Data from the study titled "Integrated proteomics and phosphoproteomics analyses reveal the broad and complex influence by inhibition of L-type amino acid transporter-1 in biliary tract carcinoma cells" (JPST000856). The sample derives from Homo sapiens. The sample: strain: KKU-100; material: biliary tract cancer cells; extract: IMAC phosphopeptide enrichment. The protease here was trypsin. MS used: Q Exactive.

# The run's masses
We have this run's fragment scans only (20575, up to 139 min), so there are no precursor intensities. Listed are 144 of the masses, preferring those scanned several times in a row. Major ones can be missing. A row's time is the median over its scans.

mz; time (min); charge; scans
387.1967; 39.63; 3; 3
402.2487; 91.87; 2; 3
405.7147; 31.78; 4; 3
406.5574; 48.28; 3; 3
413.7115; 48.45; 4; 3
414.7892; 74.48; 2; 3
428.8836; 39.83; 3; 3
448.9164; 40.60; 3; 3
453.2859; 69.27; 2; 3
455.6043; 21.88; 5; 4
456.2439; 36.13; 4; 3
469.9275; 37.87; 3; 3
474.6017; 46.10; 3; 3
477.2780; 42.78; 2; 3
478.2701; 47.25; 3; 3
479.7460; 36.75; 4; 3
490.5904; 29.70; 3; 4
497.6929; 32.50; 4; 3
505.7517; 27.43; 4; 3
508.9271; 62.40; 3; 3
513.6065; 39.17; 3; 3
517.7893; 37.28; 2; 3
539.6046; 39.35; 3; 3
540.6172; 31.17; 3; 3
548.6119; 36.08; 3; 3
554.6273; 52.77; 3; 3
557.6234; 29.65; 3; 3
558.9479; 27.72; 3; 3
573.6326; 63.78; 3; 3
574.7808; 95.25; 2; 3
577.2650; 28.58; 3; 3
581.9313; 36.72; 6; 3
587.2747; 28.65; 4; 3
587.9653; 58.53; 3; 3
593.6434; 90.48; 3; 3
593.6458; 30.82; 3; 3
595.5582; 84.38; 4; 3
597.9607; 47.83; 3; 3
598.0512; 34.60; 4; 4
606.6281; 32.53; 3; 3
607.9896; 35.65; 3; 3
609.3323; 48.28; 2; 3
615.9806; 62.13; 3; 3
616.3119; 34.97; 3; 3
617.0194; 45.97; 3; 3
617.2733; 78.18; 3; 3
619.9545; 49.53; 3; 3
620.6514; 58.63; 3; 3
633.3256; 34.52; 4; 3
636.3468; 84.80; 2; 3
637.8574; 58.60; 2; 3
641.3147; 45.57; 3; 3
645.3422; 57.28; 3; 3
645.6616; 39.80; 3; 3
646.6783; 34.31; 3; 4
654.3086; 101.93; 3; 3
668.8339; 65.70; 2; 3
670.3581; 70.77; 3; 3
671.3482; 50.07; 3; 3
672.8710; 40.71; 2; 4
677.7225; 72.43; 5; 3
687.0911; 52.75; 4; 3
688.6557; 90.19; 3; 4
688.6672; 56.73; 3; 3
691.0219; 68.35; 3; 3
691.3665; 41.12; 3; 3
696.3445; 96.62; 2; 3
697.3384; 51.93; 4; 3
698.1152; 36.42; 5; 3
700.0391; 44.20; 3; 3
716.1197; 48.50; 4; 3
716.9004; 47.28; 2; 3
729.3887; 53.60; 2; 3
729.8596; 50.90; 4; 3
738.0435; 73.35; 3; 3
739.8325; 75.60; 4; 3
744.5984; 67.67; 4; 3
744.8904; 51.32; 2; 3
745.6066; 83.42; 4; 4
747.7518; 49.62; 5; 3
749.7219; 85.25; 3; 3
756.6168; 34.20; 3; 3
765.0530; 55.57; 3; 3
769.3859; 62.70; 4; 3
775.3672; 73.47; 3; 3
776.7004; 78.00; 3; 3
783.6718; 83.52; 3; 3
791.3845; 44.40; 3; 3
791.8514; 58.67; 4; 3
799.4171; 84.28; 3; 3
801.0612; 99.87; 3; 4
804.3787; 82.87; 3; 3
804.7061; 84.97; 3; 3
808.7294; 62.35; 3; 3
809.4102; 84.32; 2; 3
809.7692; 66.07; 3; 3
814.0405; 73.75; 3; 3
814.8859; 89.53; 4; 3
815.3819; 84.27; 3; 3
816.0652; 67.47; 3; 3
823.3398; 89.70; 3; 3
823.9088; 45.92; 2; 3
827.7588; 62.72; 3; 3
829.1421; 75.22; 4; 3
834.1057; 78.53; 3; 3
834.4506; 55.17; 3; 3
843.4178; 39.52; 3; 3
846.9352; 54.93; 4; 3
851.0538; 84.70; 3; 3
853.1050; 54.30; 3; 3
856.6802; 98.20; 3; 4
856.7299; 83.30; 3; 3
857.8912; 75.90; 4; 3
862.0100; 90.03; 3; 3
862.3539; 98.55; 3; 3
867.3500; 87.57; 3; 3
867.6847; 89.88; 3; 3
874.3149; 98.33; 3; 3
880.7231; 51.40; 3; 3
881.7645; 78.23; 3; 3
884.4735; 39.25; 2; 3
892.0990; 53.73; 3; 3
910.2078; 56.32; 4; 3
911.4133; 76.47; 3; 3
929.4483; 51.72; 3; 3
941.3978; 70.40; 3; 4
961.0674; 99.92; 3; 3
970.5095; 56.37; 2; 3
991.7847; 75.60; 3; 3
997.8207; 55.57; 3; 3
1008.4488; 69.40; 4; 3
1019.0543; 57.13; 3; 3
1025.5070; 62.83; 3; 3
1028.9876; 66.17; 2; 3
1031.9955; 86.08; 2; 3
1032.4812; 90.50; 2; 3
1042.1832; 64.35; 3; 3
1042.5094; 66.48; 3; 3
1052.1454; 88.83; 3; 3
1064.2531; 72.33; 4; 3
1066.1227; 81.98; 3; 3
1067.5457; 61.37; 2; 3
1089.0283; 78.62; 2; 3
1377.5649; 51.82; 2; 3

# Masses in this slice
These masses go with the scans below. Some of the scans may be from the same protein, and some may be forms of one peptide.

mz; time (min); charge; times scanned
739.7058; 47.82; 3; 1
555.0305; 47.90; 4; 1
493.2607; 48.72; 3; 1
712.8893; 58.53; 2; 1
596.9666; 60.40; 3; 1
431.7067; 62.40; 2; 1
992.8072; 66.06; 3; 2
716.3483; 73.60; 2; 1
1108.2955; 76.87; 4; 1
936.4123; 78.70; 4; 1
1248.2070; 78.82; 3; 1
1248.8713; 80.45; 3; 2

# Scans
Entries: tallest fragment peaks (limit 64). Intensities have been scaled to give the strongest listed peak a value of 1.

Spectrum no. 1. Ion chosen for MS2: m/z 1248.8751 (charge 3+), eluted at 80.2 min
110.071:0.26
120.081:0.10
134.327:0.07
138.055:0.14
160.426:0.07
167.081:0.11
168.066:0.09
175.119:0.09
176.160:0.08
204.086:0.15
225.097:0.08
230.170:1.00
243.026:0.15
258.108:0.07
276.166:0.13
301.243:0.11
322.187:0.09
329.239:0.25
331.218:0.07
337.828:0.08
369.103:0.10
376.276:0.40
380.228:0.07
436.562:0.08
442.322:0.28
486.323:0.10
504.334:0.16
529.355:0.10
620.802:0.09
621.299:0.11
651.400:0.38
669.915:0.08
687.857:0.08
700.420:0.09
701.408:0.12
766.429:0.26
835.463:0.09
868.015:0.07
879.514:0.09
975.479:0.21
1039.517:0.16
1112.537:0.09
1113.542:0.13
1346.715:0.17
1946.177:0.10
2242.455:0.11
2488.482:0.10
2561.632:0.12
Explained peaks: y1 +K(tmt) = 376.276 | y2 +Q = 504.334 | y3 +F = 651.400 | y4 +D = 766.429 | y5 +I = 879.514 | b1 +(tmt)-V = 329.239 | b2 +L = 442.322 | b3 +S = 529.355 | b5 +GN = 700.420 | b7 +C(cam)N(deam) = 975.479 | b8 +H = 1112.537 | b9^2 +Q = 620.802 | y2-18 = 486.323 | y10-64 = 1346.715 | a1 = 301.243 | internal-QE = 258.108 | immonium H = 110.071 | immonium F = 120.081 | whole tag = 230.170 | b9^2 iso1 = 621.299 | b8 iso1 = 1113.542
First choice: (tmt)-VLSGNC(cam)N(deam)HQEGT(ph)S(ph)SDDELPSAEM(ox)IDFQK(tmt) at M+1, likely; (tmt)-VLSGN(deam)C(cam)NHQEGT(ph)S(ph)SDDELPSAEM(ox)IDFQK(tmt) at M+1, long shot
Protein: Intron Large complex component GCFC2 (GCFC2, P16383)

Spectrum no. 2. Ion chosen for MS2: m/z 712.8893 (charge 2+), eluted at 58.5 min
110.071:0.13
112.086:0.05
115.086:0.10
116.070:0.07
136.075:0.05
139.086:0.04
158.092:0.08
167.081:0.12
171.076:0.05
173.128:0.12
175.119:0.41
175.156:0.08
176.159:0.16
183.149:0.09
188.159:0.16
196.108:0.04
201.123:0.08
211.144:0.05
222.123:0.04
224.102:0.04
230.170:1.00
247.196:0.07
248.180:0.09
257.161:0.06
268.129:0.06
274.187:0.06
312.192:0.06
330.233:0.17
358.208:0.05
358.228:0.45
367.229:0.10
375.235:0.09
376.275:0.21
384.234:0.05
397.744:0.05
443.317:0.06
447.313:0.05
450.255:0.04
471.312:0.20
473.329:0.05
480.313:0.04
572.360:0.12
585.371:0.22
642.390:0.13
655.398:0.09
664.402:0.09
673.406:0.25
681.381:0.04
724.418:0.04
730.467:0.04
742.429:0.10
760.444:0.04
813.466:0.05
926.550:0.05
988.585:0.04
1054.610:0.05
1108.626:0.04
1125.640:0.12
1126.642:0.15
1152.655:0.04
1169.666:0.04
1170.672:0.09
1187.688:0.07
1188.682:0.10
Explained peaks: y1 +R = 175.119 | y2 +V = 274.187 | y3 +T = 375.235 | y5 +PI = 585.371 | b1 +(tmt)-Q = 358.228 | b2 +I = 471.312 | b3 +T = 572.360 | b4 +T = 673.406 | y1-17 = 158.092 | y2-17 = 257.161 | y3-17 = 358.208 | b4-18 = 655.398 | b5-98 = 742.429 | a1 = 330.233 | a2 = 443.317 | internal-PIT = 312.192 | immonium R-17 = 112.086 | whole tag = 230.170
First choice: (tmt)-QITTS(ph)PITVR, near certain
Protein: Serine/threonine-protein kinase LATS1 (LATS1, O95835)

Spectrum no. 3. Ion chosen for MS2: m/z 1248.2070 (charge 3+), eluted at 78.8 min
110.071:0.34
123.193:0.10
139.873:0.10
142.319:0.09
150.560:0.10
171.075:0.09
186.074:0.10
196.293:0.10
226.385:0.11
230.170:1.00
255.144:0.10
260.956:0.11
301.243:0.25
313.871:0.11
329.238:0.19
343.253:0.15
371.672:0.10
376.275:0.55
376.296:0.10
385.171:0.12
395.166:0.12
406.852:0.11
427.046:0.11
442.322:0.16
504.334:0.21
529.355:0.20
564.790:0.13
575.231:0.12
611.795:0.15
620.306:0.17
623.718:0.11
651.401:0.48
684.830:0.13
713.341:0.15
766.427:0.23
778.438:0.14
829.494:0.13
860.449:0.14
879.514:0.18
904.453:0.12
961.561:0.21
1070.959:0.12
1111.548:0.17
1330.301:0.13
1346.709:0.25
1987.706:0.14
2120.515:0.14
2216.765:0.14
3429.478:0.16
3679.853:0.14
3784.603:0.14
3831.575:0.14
Explained peaks: y1 +K(tmt) = 376.275 | y2 +Q = 504.334 | y3 +F = 651.401 | y4 +D = 766.427 | y5 +I = 879.514 | b1 +(tmt)-V = 329.238 | b2 +L = 442.322 | b3 +S = 529.355 | b6 +GNC(cam) = 860.449 | b8 +NH = 1111.548 | b9^2 +Q = 620.306 | b10^2 +E = 684.830 | b11^2 +G = 713.341 | b9-17^2 = 611.795 | a1 = 301.243 | internal-HQE = 395.166 | immonium H = 110.071 | whole tag = 230.170
First choice: (tmt)-VLSGNC(cam)NHQEGTSS(ph)DDELPS(ph)AEM(ox)IDFQK(tmt), long shot; (tmt)-VLSGNC(cam)NHQEGTS(ph)SDDELPS(ph)AEM(ox)IDFQK(tmt), long shot; (tmt)-VLSGNC(cam)NHQEGTS(ph)S(ph)DDELPSAEM(ox)IDFQK(tmt), long shot; (tmt)-VLSGNC(cam)NHQEGT(ph)SSDDELPS(ph)AEM(ox)IDFQK(tmt), long shot
Protein: Intron Large complex component GCFC2 (GCFC2, P16383), if the peptide is right

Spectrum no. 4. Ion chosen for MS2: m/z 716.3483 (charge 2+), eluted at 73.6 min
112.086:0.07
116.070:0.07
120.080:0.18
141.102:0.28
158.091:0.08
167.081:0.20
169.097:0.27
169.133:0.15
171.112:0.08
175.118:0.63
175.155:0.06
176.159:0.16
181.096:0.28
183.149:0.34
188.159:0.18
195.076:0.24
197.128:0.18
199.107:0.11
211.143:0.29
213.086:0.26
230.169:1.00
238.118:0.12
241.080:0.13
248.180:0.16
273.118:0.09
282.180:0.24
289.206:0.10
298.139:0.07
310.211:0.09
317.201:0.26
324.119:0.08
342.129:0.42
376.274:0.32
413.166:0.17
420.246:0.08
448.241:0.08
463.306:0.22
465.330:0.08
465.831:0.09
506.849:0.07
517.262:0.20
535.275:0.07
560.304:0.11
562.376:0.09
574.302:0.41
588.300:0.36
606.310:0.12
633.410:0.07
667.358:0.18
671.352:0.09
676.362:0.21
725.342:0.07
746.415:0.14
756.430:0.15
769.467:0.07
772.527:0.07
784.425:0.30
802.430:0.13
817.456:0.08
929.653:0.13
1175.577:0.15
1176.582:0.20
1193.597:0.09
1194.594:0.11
Explained peaks: y1 +R = 175.118 | y6 = 746.415 | y7 +A = 817.456 | b1 +(tmt)-S = 317.201 | b2 +M = 448.241 | y1-17 = 158.091 | y2-17 = 273.118 | b3-98 = 517.262 | b4-98 = 588.300 | b6-98 = 784.425 | a1 = 289.206 | a2 = 420.246 | p-98^2 = 667.358 | internal-PVI = 310.211 | immonium R-17 = 112.086 | immonium F = 120.080 | whole tag = 230.169
First choice: (tmt)-SMS(ph)APVIFDR, near certain
Protein: Sorting nexin-2 (SNX2, O60749)

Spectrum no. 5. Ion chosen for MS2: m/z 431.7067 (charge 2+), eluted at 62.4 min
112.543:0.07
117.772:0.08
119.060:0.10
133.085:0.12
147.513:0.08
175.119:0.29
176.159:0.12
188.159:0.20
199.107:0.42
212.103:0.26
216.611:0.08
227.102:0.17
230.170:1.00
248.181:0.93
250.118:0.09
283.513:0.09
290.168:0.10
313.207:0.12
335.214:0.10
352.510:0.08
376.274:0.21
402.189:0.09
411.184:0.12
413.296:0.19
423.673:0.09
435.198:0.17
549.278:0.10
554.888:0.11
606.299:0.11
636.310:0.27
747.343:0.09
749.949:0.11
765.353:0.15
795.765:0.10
Explained peaks: y1 +R = 175.119 | y5 = 636.310 | b2 +(ac)-SP = 227.102 | a2 = 199.107
First choice: (ac)-SPADFQR, very likely
Protein: Phosphoenolpyruvate carboxykinase [GTP], mitochondrial (PCK2, Q16822)

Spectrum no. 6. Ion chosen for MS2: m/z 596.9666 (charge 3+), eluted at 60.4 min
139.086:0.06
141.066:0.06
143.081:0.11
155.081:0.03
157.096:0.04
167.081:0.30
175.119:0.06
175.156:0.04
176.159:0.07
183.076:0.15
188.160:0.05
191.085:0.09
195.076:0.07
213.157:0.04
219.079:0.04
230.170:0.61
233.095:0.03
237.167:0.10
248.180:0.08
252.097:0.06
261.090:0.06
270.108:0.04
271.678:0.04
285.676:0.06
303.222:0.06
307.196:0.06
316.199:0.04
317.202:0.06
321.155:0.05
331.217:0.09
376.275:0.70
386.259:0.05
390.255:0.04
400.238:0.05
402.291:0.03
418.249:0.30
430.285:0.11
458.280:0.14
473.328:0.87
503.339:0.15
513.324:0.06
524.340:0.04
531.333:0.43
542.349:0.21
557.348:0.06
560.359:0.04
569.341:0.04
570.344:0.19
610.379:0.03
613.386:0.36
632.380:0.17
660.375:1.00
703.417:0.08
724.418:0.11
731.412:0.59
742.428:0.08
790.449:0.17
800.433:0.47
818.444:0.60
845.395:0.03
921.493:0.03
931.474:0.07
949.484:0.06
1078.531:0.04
Explained peaks: y1 +K(tmt) = 376.275 | y2 +P = 473.328 | y2^2 = 237.167 | b1 +(tmt)-T = 331.217 | b2 +S = 418.249 | b3 +L = 531.333 | b4 +E = 660.375 | b5 +A = 731.412 | b6 +S = 818.444 | b7 +M = 949.484 | b8 +E = 1078.531 | y3-98 = 542.349 | y3-98^2 = 271.678 | y4-98 = 613.386 | y4-98^2 = 307.196 | y5-98 = 742.428 | b2-18 = 400.238 | b3-18 = 513.324 | b6-18 = 800.433 | b7-18 = 931.474 | a1 = 303.222 | a2 = 390.255 | a3 = 503.339 | a4 = 632.380 | a5 = 703.417 | a6 = 790.449 | a7 = 921.493 | internal-SM-28 = 191.085 | internal-SM = 219.079 | internal-ME-28 = 233.095 | internal-ME = 261.090 | whole tag = 230.170
First choice: (tmt)-TSLEASMEAS(ph)PK(tmt), near certain
Protein: MAP7 domain-containing protein 3 (MAP7D3, Q8IWC1)

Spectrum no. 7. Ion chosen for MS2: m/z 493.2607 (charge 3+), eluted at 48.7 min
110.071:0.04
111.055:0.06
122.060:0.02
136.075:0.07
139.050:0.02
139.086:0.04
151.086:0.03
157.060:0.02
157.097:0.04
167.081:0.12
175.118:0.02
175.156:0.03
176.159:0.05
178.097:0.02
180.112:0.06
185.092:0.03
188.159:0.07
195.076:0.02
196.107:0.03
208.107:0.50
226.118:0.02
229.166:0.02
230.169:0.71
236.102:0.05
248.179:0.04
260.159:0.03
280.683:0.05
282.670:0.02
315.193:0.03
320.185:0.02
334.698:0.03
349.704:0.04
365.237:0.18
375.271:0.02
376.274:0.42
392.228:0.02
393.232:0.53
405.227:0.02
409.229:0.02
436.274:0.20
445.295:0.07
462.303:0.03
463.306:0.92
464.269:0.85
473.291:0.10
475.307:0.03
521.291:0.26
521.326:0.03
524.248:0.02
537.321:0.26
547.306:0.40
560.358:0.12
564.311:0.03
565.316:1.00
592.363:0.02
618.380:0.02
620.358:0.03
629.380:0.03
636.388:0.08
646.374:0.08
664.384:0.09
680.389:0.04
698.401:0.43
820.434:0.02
Explained peaks: y1 +K(tmt) = 376.274 | y2 +S = 463.306 | y3 +P = 560.358 | y3^2 = 280.683 | b1 +(tmt)-Y = 393.232 | b2 +A = 464.269 | b3 +T = 565.316 | b4 +V = 664.384 | y2-18 = 445.295 | y4-98 = 629.380 | y4-98^2 = 315.193 | b3-18 = 547.306 | b4-18 = 646.374 | b6-98 = 820.434 | a1 = 365.237 | a2 = 436.274 | a3 = 537.321 | a4 = 636.388 | internal-PS-28 = 157.097 | internal-PS-18 = 167.081 | internal-PS = 185.092 | immonium Y = 136.075 | whole tag = 230.169
First choice: (tmt)-YATVSS(ph)PSK(tmt), very likely; (tmt)-YATVS(ph)SPSK(tmt), long shot
Protein: OTU domain-containing protein 4 (OTUD4, Q01804)

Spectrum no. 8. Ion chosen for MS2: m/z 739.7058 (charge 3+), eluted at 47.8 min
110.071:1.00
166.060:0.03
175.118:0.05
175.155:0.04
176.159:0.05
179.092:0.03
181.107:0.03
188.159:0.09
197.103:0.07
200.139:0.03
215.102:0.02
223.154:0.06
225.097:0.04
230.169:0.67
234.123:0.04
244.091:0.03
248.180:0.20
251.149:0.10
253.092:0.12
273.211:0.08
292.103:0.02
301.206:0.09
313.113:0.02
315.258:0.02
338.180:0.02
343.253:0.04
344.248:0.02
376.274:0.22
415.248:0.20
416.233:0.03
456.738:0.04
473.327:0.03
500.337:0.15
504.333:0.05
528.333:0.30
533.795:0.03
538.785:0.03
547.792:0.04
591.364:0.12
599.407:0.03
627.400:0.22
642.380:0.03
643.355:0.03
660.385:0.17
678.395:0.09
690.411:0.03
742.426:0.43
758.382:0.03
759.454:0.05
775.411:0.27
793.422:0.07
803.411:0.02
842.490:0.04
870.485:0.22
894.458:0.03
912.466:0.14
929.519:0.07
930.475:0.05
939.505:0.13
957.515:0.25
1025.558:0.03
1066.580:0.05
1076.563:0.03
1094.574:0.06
Explained peaks: y1 +K(tmt) = 376.274 | y2 +Q = 504.333 | y3 +S = 591.364 | b1 +(tmt)-A = 301.206 | b2 +N = 415.248 | b3 +I = 528.333 | b4 +V = 627.400 | b5 +D = 742.426 | b6 +Q = 870.485 | b7 +S = 957.515 | b8 +H = 1094.574 | b8^2 = 547.792 | y4-98 = 660.385 | y5-98 = 775.411 | y6-98 = 912.466 | y6-98^2 = 456.738 | y7-98 = 1025.558 | b7-18 = 939.505 | b8-18 = 1076.563 | b8-18^2 = 538.785 | a1 = 273.211 | a3 = 500.337 | a4 = 599.407 | a6 = 842.490 | a7 = 929.519 | a8 = 1066.580 | internal-SH-28 = 197.103 | internal-VD = 215.102 | internal-HL-28 = 223.154 | internal-SH = 225.097 | internal-DQ = 244.091 | internal-HL = 251.149 | internal-HD = 253.092 | internal-SHL = 338.180 | immonium H = 110.071 | whole tag = 230.169
First choice: (tmt)-ANIVDQSHLHDS(ph)SQK(tmt), very likely
Protein: Phosphoinositide 3-kinase regulatory subunit 4 (PIK3R4, Q99570)

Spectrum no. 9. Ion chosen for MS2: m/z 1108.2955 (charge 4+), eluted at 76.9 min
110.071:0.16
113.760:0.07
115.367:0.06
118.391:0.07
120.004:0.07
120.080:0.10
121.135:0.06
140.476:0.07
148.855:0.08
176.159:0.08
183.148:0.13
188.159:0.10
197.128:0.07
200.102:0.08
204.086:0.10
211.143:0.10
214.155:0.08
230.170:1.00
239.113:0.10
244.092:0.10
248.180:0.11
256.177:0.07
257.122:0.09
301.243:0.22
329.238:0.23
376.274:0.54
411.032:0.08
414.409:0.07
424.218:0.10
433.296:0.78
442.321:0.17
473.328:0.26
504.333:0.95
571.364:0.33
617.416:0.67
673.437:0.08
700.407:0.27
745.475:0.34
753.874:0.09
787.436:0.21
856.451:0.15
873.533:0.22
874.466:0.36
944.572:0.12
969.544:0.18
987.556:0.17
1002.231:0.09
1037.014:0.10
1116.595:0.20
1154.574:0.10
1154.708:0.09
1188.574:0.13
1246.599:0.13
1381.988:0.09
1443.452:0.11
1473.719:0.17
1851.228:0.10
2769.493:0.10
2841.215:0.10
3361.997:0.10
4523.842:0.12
Explained peaks: y1 +K(tmt) = 376.274 | y2 +G = 433.296 | y3 +A = 504.333 | y4 +L = 617.416 | y5 +Q = 745.475 | y6 +Q = 873.533 | y7 +A = 944.572 | y9 +PL = 1154.708 | b1 +(tmt)-V = 329.238 | b2 +L = 442.321 | b3 +E = 571.364 | b4 +E = 700.407 | b5 +S = 787.436 | b6 +S = 874.466 | b7 +I = 987.556 | b8 +E = 1116.595 | b11 +NQD = 1473.719 | b16^2 = 1037.014 | b6-18 = 856.451 | b7-18 = 969.544 | b19-98^2 = 1188.574 | a1 = 301.243 | internal-PL-28 = 183.148 | internal-AQ = 200.102 | internal-PL = 211.143 | internal-EN = 244.092 | internal-QQ = 257.122 | immonium H = 110.071 | whole tag = 230.170
First choice: (tmt)-VLEESSIENQDVSQERPHS(ph)N(deam)GELQDSGPLAQQLAGK(tmt) at M+1, toss-up; (tmt)-VLEESSIENQDVSQERPHS(ph)NGELQDSGPLAQQLAGK(tmt) at M+2, long shot; (tmt)-VLEESSIENQDVSQERPHSNGELQDS(ph)GPLAQQLAGK(tmt) at M+2, long shot; (tmt)-VLEESSIENQDVS(ph)QERPHSNGELQDSGPLAQQLAGK(tmt) at M+2, long shot
Protein: Bridge-like lipid transfer protein family member 3A (BLTP3A, Q6BDS2)

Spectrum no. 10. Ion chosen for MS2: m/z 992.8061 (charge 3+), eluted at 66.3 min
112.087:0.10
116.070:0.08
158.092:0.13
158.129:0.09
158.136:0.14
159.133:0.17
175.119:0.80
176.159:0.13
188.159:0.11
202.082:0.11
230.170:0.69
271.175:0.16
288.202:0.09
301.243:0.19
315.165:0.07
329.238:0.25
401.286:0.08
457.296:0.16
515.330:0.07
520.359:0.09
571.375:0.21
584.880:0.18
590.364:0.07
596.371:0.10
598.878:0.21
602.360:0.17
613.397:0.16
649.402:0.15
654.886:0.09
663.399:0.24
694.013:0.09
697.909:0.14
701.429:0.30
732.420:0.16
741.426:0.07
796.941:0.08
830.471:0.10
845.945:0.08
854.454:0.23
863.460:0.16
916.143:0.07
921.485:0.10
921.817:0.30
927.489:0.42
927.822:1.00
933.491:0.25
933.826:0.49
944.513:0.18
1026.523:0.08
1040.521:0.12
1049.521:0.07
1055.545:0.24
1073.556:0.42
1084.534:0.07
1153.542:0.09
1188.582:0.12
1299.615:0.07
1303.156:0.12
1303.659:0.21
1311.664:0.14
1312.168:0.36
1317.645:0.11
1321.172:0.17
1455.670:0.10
Explained peaks: y1 +R = 175.119 | y2 +L = 288.202 | y3 +I = 401.286 | y4 +N = 515.330 | y5 +S = 602.360 | y6 +V = 701.429 | y7 +E = 830.471 | y8 +N = 944.513 | y9 +E = 1073.556 | y10 +D = 1188.582 | b1 +(tmt)-V = 329.238 | b2 +Q = 457.296 | b3 +R = 613.397 | b6^2 +PK(tmt)E = 598.878 | b7^2 +E = 663.399 | y1-17 = 158.092 | y2-17 = 271.175 | y8-17 = 927.489 | y9-18 = 1055.545 | y11-18 = 1299.615 | b3-17 = 596.371 | b6-17^2 = 590.364 | b7-17^2 = 654.886 | b8-98^2 = 697.909 | a1 = 301.243 | internal-SN = 202.082 | internal-SNI = 315.165 | immonium R-17 = 112.087 | whole tag = 230.170
First choice: (tmt)-VQRPK(tmt)EES(ph)S(ph)EDENEVSNILR, near certain
Protein: OTU domain-containing protein 4 (OTUD4, Q01804)

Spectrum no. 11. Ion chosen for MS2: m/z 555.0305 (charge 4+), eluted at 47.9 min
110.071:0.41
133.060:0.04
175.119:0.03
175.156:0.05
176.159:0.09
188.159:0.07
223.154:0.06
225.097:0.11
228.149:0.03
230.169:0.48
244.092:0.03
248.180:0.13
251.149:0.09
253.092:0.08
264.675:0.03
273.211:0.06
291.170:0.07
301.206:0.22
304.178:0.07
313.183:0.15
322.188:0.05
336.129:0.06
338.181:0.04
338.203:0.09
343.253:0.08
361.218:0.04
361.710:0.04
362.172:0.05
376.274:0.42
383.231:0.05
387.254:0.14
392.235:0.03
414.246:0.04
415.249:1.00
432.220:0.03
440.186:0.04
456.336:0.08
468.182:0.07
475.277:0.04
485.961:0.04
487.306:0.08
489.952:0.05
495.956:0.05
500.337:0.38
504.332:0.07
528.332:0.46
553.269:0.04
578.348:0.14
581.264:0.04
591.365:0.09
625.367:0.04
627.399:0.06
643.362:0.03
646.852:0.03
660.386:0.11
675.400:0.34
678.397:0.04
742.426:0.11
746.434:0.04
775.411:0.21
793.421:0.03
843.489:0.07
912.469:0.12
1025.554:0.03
Same neutral mass as scan 8, at another charge and at about the same time. Recurring here: scan 8's b1, b2, b3, b4, b5, y1, y2 and y3.
Explained peaks: y1 +K(tmt) = 376.274 | y2 +Q = 504.332 | y3 +S = 591.365 | b1 +(tmt)-A = 301.206 | b2 +N = 415.249 | b3 +I = 528.332 | b4 +V = 627.399 | b5 +D = 742.426 | y2-17 = 487.306 | y4-98 = 660.386 | y5-98 = 775.411 | y6-98 = 912.469 | y7-98 = 1025.554 | a1 = 273.211 | a2 = 387.254 | a3 = 500.337 | internal-HL-28 = 223.154 | internal-SH = 225.097 | internal-DQ = 244.092 | internal-HL = 251.149 | internal-HD = 253.092 | internal-SHL = 338.181 | internal-DQSH = 468.182 | immonium H = 110.071 | whole tag = 230.169
First choice: (tmt)-ANIVDQSHLHDS(ph)SQK(tmt), likely; (tmt)-ANIVDQS(ph)HLHDSSQK(tmt), long shot
Protein: Phosphoinositide 3-kinase regulatory subunit 4 (PIK3R4, Q99570)

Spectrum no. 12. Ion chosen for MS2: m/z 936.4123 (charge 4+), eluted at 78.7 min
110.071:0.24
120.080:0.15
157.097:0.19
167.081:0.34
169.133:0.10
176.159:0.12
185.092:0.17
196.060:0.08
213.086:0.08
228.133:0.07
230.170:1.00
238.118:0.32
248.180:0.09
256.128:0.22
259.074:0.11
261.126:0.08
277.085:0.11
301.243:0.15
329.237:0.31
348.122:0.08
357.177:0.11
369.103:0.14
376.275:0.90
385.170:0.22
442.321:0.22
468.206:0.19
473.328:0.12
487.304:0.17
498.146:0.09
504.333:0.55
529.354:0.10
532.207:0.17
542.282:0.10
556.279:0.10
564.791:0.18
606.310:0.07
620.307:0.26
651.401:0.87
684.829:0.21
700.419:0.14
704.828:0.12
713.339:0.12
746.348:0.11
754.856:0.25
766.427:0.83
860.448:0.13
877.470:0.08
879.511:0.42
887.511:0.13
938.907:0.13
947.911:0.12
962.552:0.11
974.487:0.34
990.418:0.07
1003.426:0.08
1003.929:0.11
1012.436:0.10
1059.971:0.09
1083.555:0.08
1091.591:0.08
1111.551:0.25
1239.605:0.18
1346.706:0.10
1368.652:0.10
Explained peaks: y1 +K(tmt) = 376.275 | y2 +Q = 504.333 | y3 +F = 651.401 | y4 +D = 766.427 | y5 +I = 879.511 | b1 +(tmt)-V = 329.237 | b2 +L = 442.321 | b3 +S = 529.354 | b5 +GN = 700.419 | b6 +C(cam) = 860.448 | b7 +N = 974.487 | b8 +H = 1111.551 | b8^2 = 556.279 | b9 +Q = 1239.605 | b9^2 = 620.307 | b10 +E = 1368.652 | b10^2 = 684.829 | b11^2 +G = 713.339 | y2-17 = 487.304 | y6-64 = 962.552 | y7-64 = 1091.591 | y10-64 = 1346.706 | b11-17^2 = 704.828 | b12-98^2 = 754.856 | a1 = 301.243 | a8 = 1083.555 | internal-PS-28 = 157.097 | internal-PS-18 = 167.081 | internal-PS = 185.092 | internal-PSA-18 = 238.118 | internal-PSA = 256.128 | internal-EM(ox)-18 = 259.074 | internal-M(ox)I = 261.126 | internal-EM(ox) = 277.085 | internal-AEM(ox) = 348.122 | internal-PSAE = 385.170 | internal-PSAEM(ox) = 532.207 | immonium H = 110.071 | immonium F = 120.080 | whole tag = 230.170
First choice: (tmt)-VLSGNC(cam)NHQEGT(ph)SS(ph)DDELPSAEM(ox)IDFQK(tmt), long shot; (tmt)-VLSGNC(cam)NHQEGT(ph)SSDDELPS(ph)AEM(ox)IDFQK(tmt), long shot; (tmt)-VLSGNC(cam)NHQEGT(ph)S(ph)SDDELPSAEM(ox)IDFQK(tmt), long shot; (tmt)-VLSGNC(cam)NHQEGTSS(ph)DDELPS(ph)AEM(ox)IDFQK(tmt), long shot
Protein: Intron Large complex component GCFC2 (GCFC2, P16383), if the peptide is right

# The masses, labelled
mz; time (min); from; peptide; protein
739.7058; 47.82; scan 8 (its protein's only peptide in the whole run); (tmt)-ANIVDQSHLHDS(ph)SQK(tmt); PIK3R4 (rests on one peptide)
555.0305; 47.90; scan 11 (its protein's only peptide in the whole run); (tmt)-ANIVDQSHLHDS(ph)SQK(tmt) (site uncertain); PIK3R4 (rests on one peptide)
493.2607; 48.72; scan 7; (tmt)-YATVSS(ph)PSK(tmt) (site uncertain); OTUD4
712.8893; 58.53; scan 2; (tmt)-QITTS(ph)PITVR; LATS1
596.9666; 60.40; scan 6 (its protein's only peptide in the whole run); (tmt)-TSLEASMEAS(ph)PK(tmt); MAP7D3 (rests on one peptide)
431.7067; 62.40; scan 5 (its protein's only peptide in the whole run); (ac)-SPADFQR; PCK2 (rests on one peptide)
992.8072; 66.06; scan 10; (tmt)-VQRPK(tmt)EES(ph)S(ph)EDENEVSNILR; OTUD4
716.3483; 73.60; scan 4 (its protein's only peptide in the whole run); (tmt)-SMS(ph)APVIFDR; SNX2 (rests on one peptide)
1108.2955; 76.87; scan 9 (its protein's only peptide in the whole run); (tmt)-VLEESSIENQDVSQERPHS(ph)N(deam)GELQDSGPLAQQLAGK(tmt) at M+1 (modification uncertain); BLTP3A (rests on one peptide)
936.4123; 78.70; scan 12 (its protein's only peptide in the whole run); (tmt)-VLSGNC(cam)NHQEGT(ph)SS(ph)DDELPSAEM(ox)IDFQK(tmt) (only a guess); GCFC2, if the peptide is right (rests on one peptide)
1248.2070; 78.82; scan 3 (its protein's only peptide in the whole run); (tmt)-VLSGNC(cam)NHQEGTSS(ph)DDELPS(ph)AEM(ox)IDFQK(tmt) (only a guess); GCFC2, if the peptide is right (rests on one peptide)
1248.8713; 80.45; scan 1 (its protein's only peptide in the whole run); (tmt)-VLSGNC(cam)N(deam)HQEGT(ph)S(ph)SDDELPSAEM(ox)IDFQK(tmt) at M+1 (uncertain); GCFC2 (rests on one peptide)

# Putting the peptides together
- Scans 7 and 10: 2 peptides of OTU domain-containing protein 4 (OTUD4, Q01804). These scans cover residues 541-549 and 1016-1035 of its 1114 residues.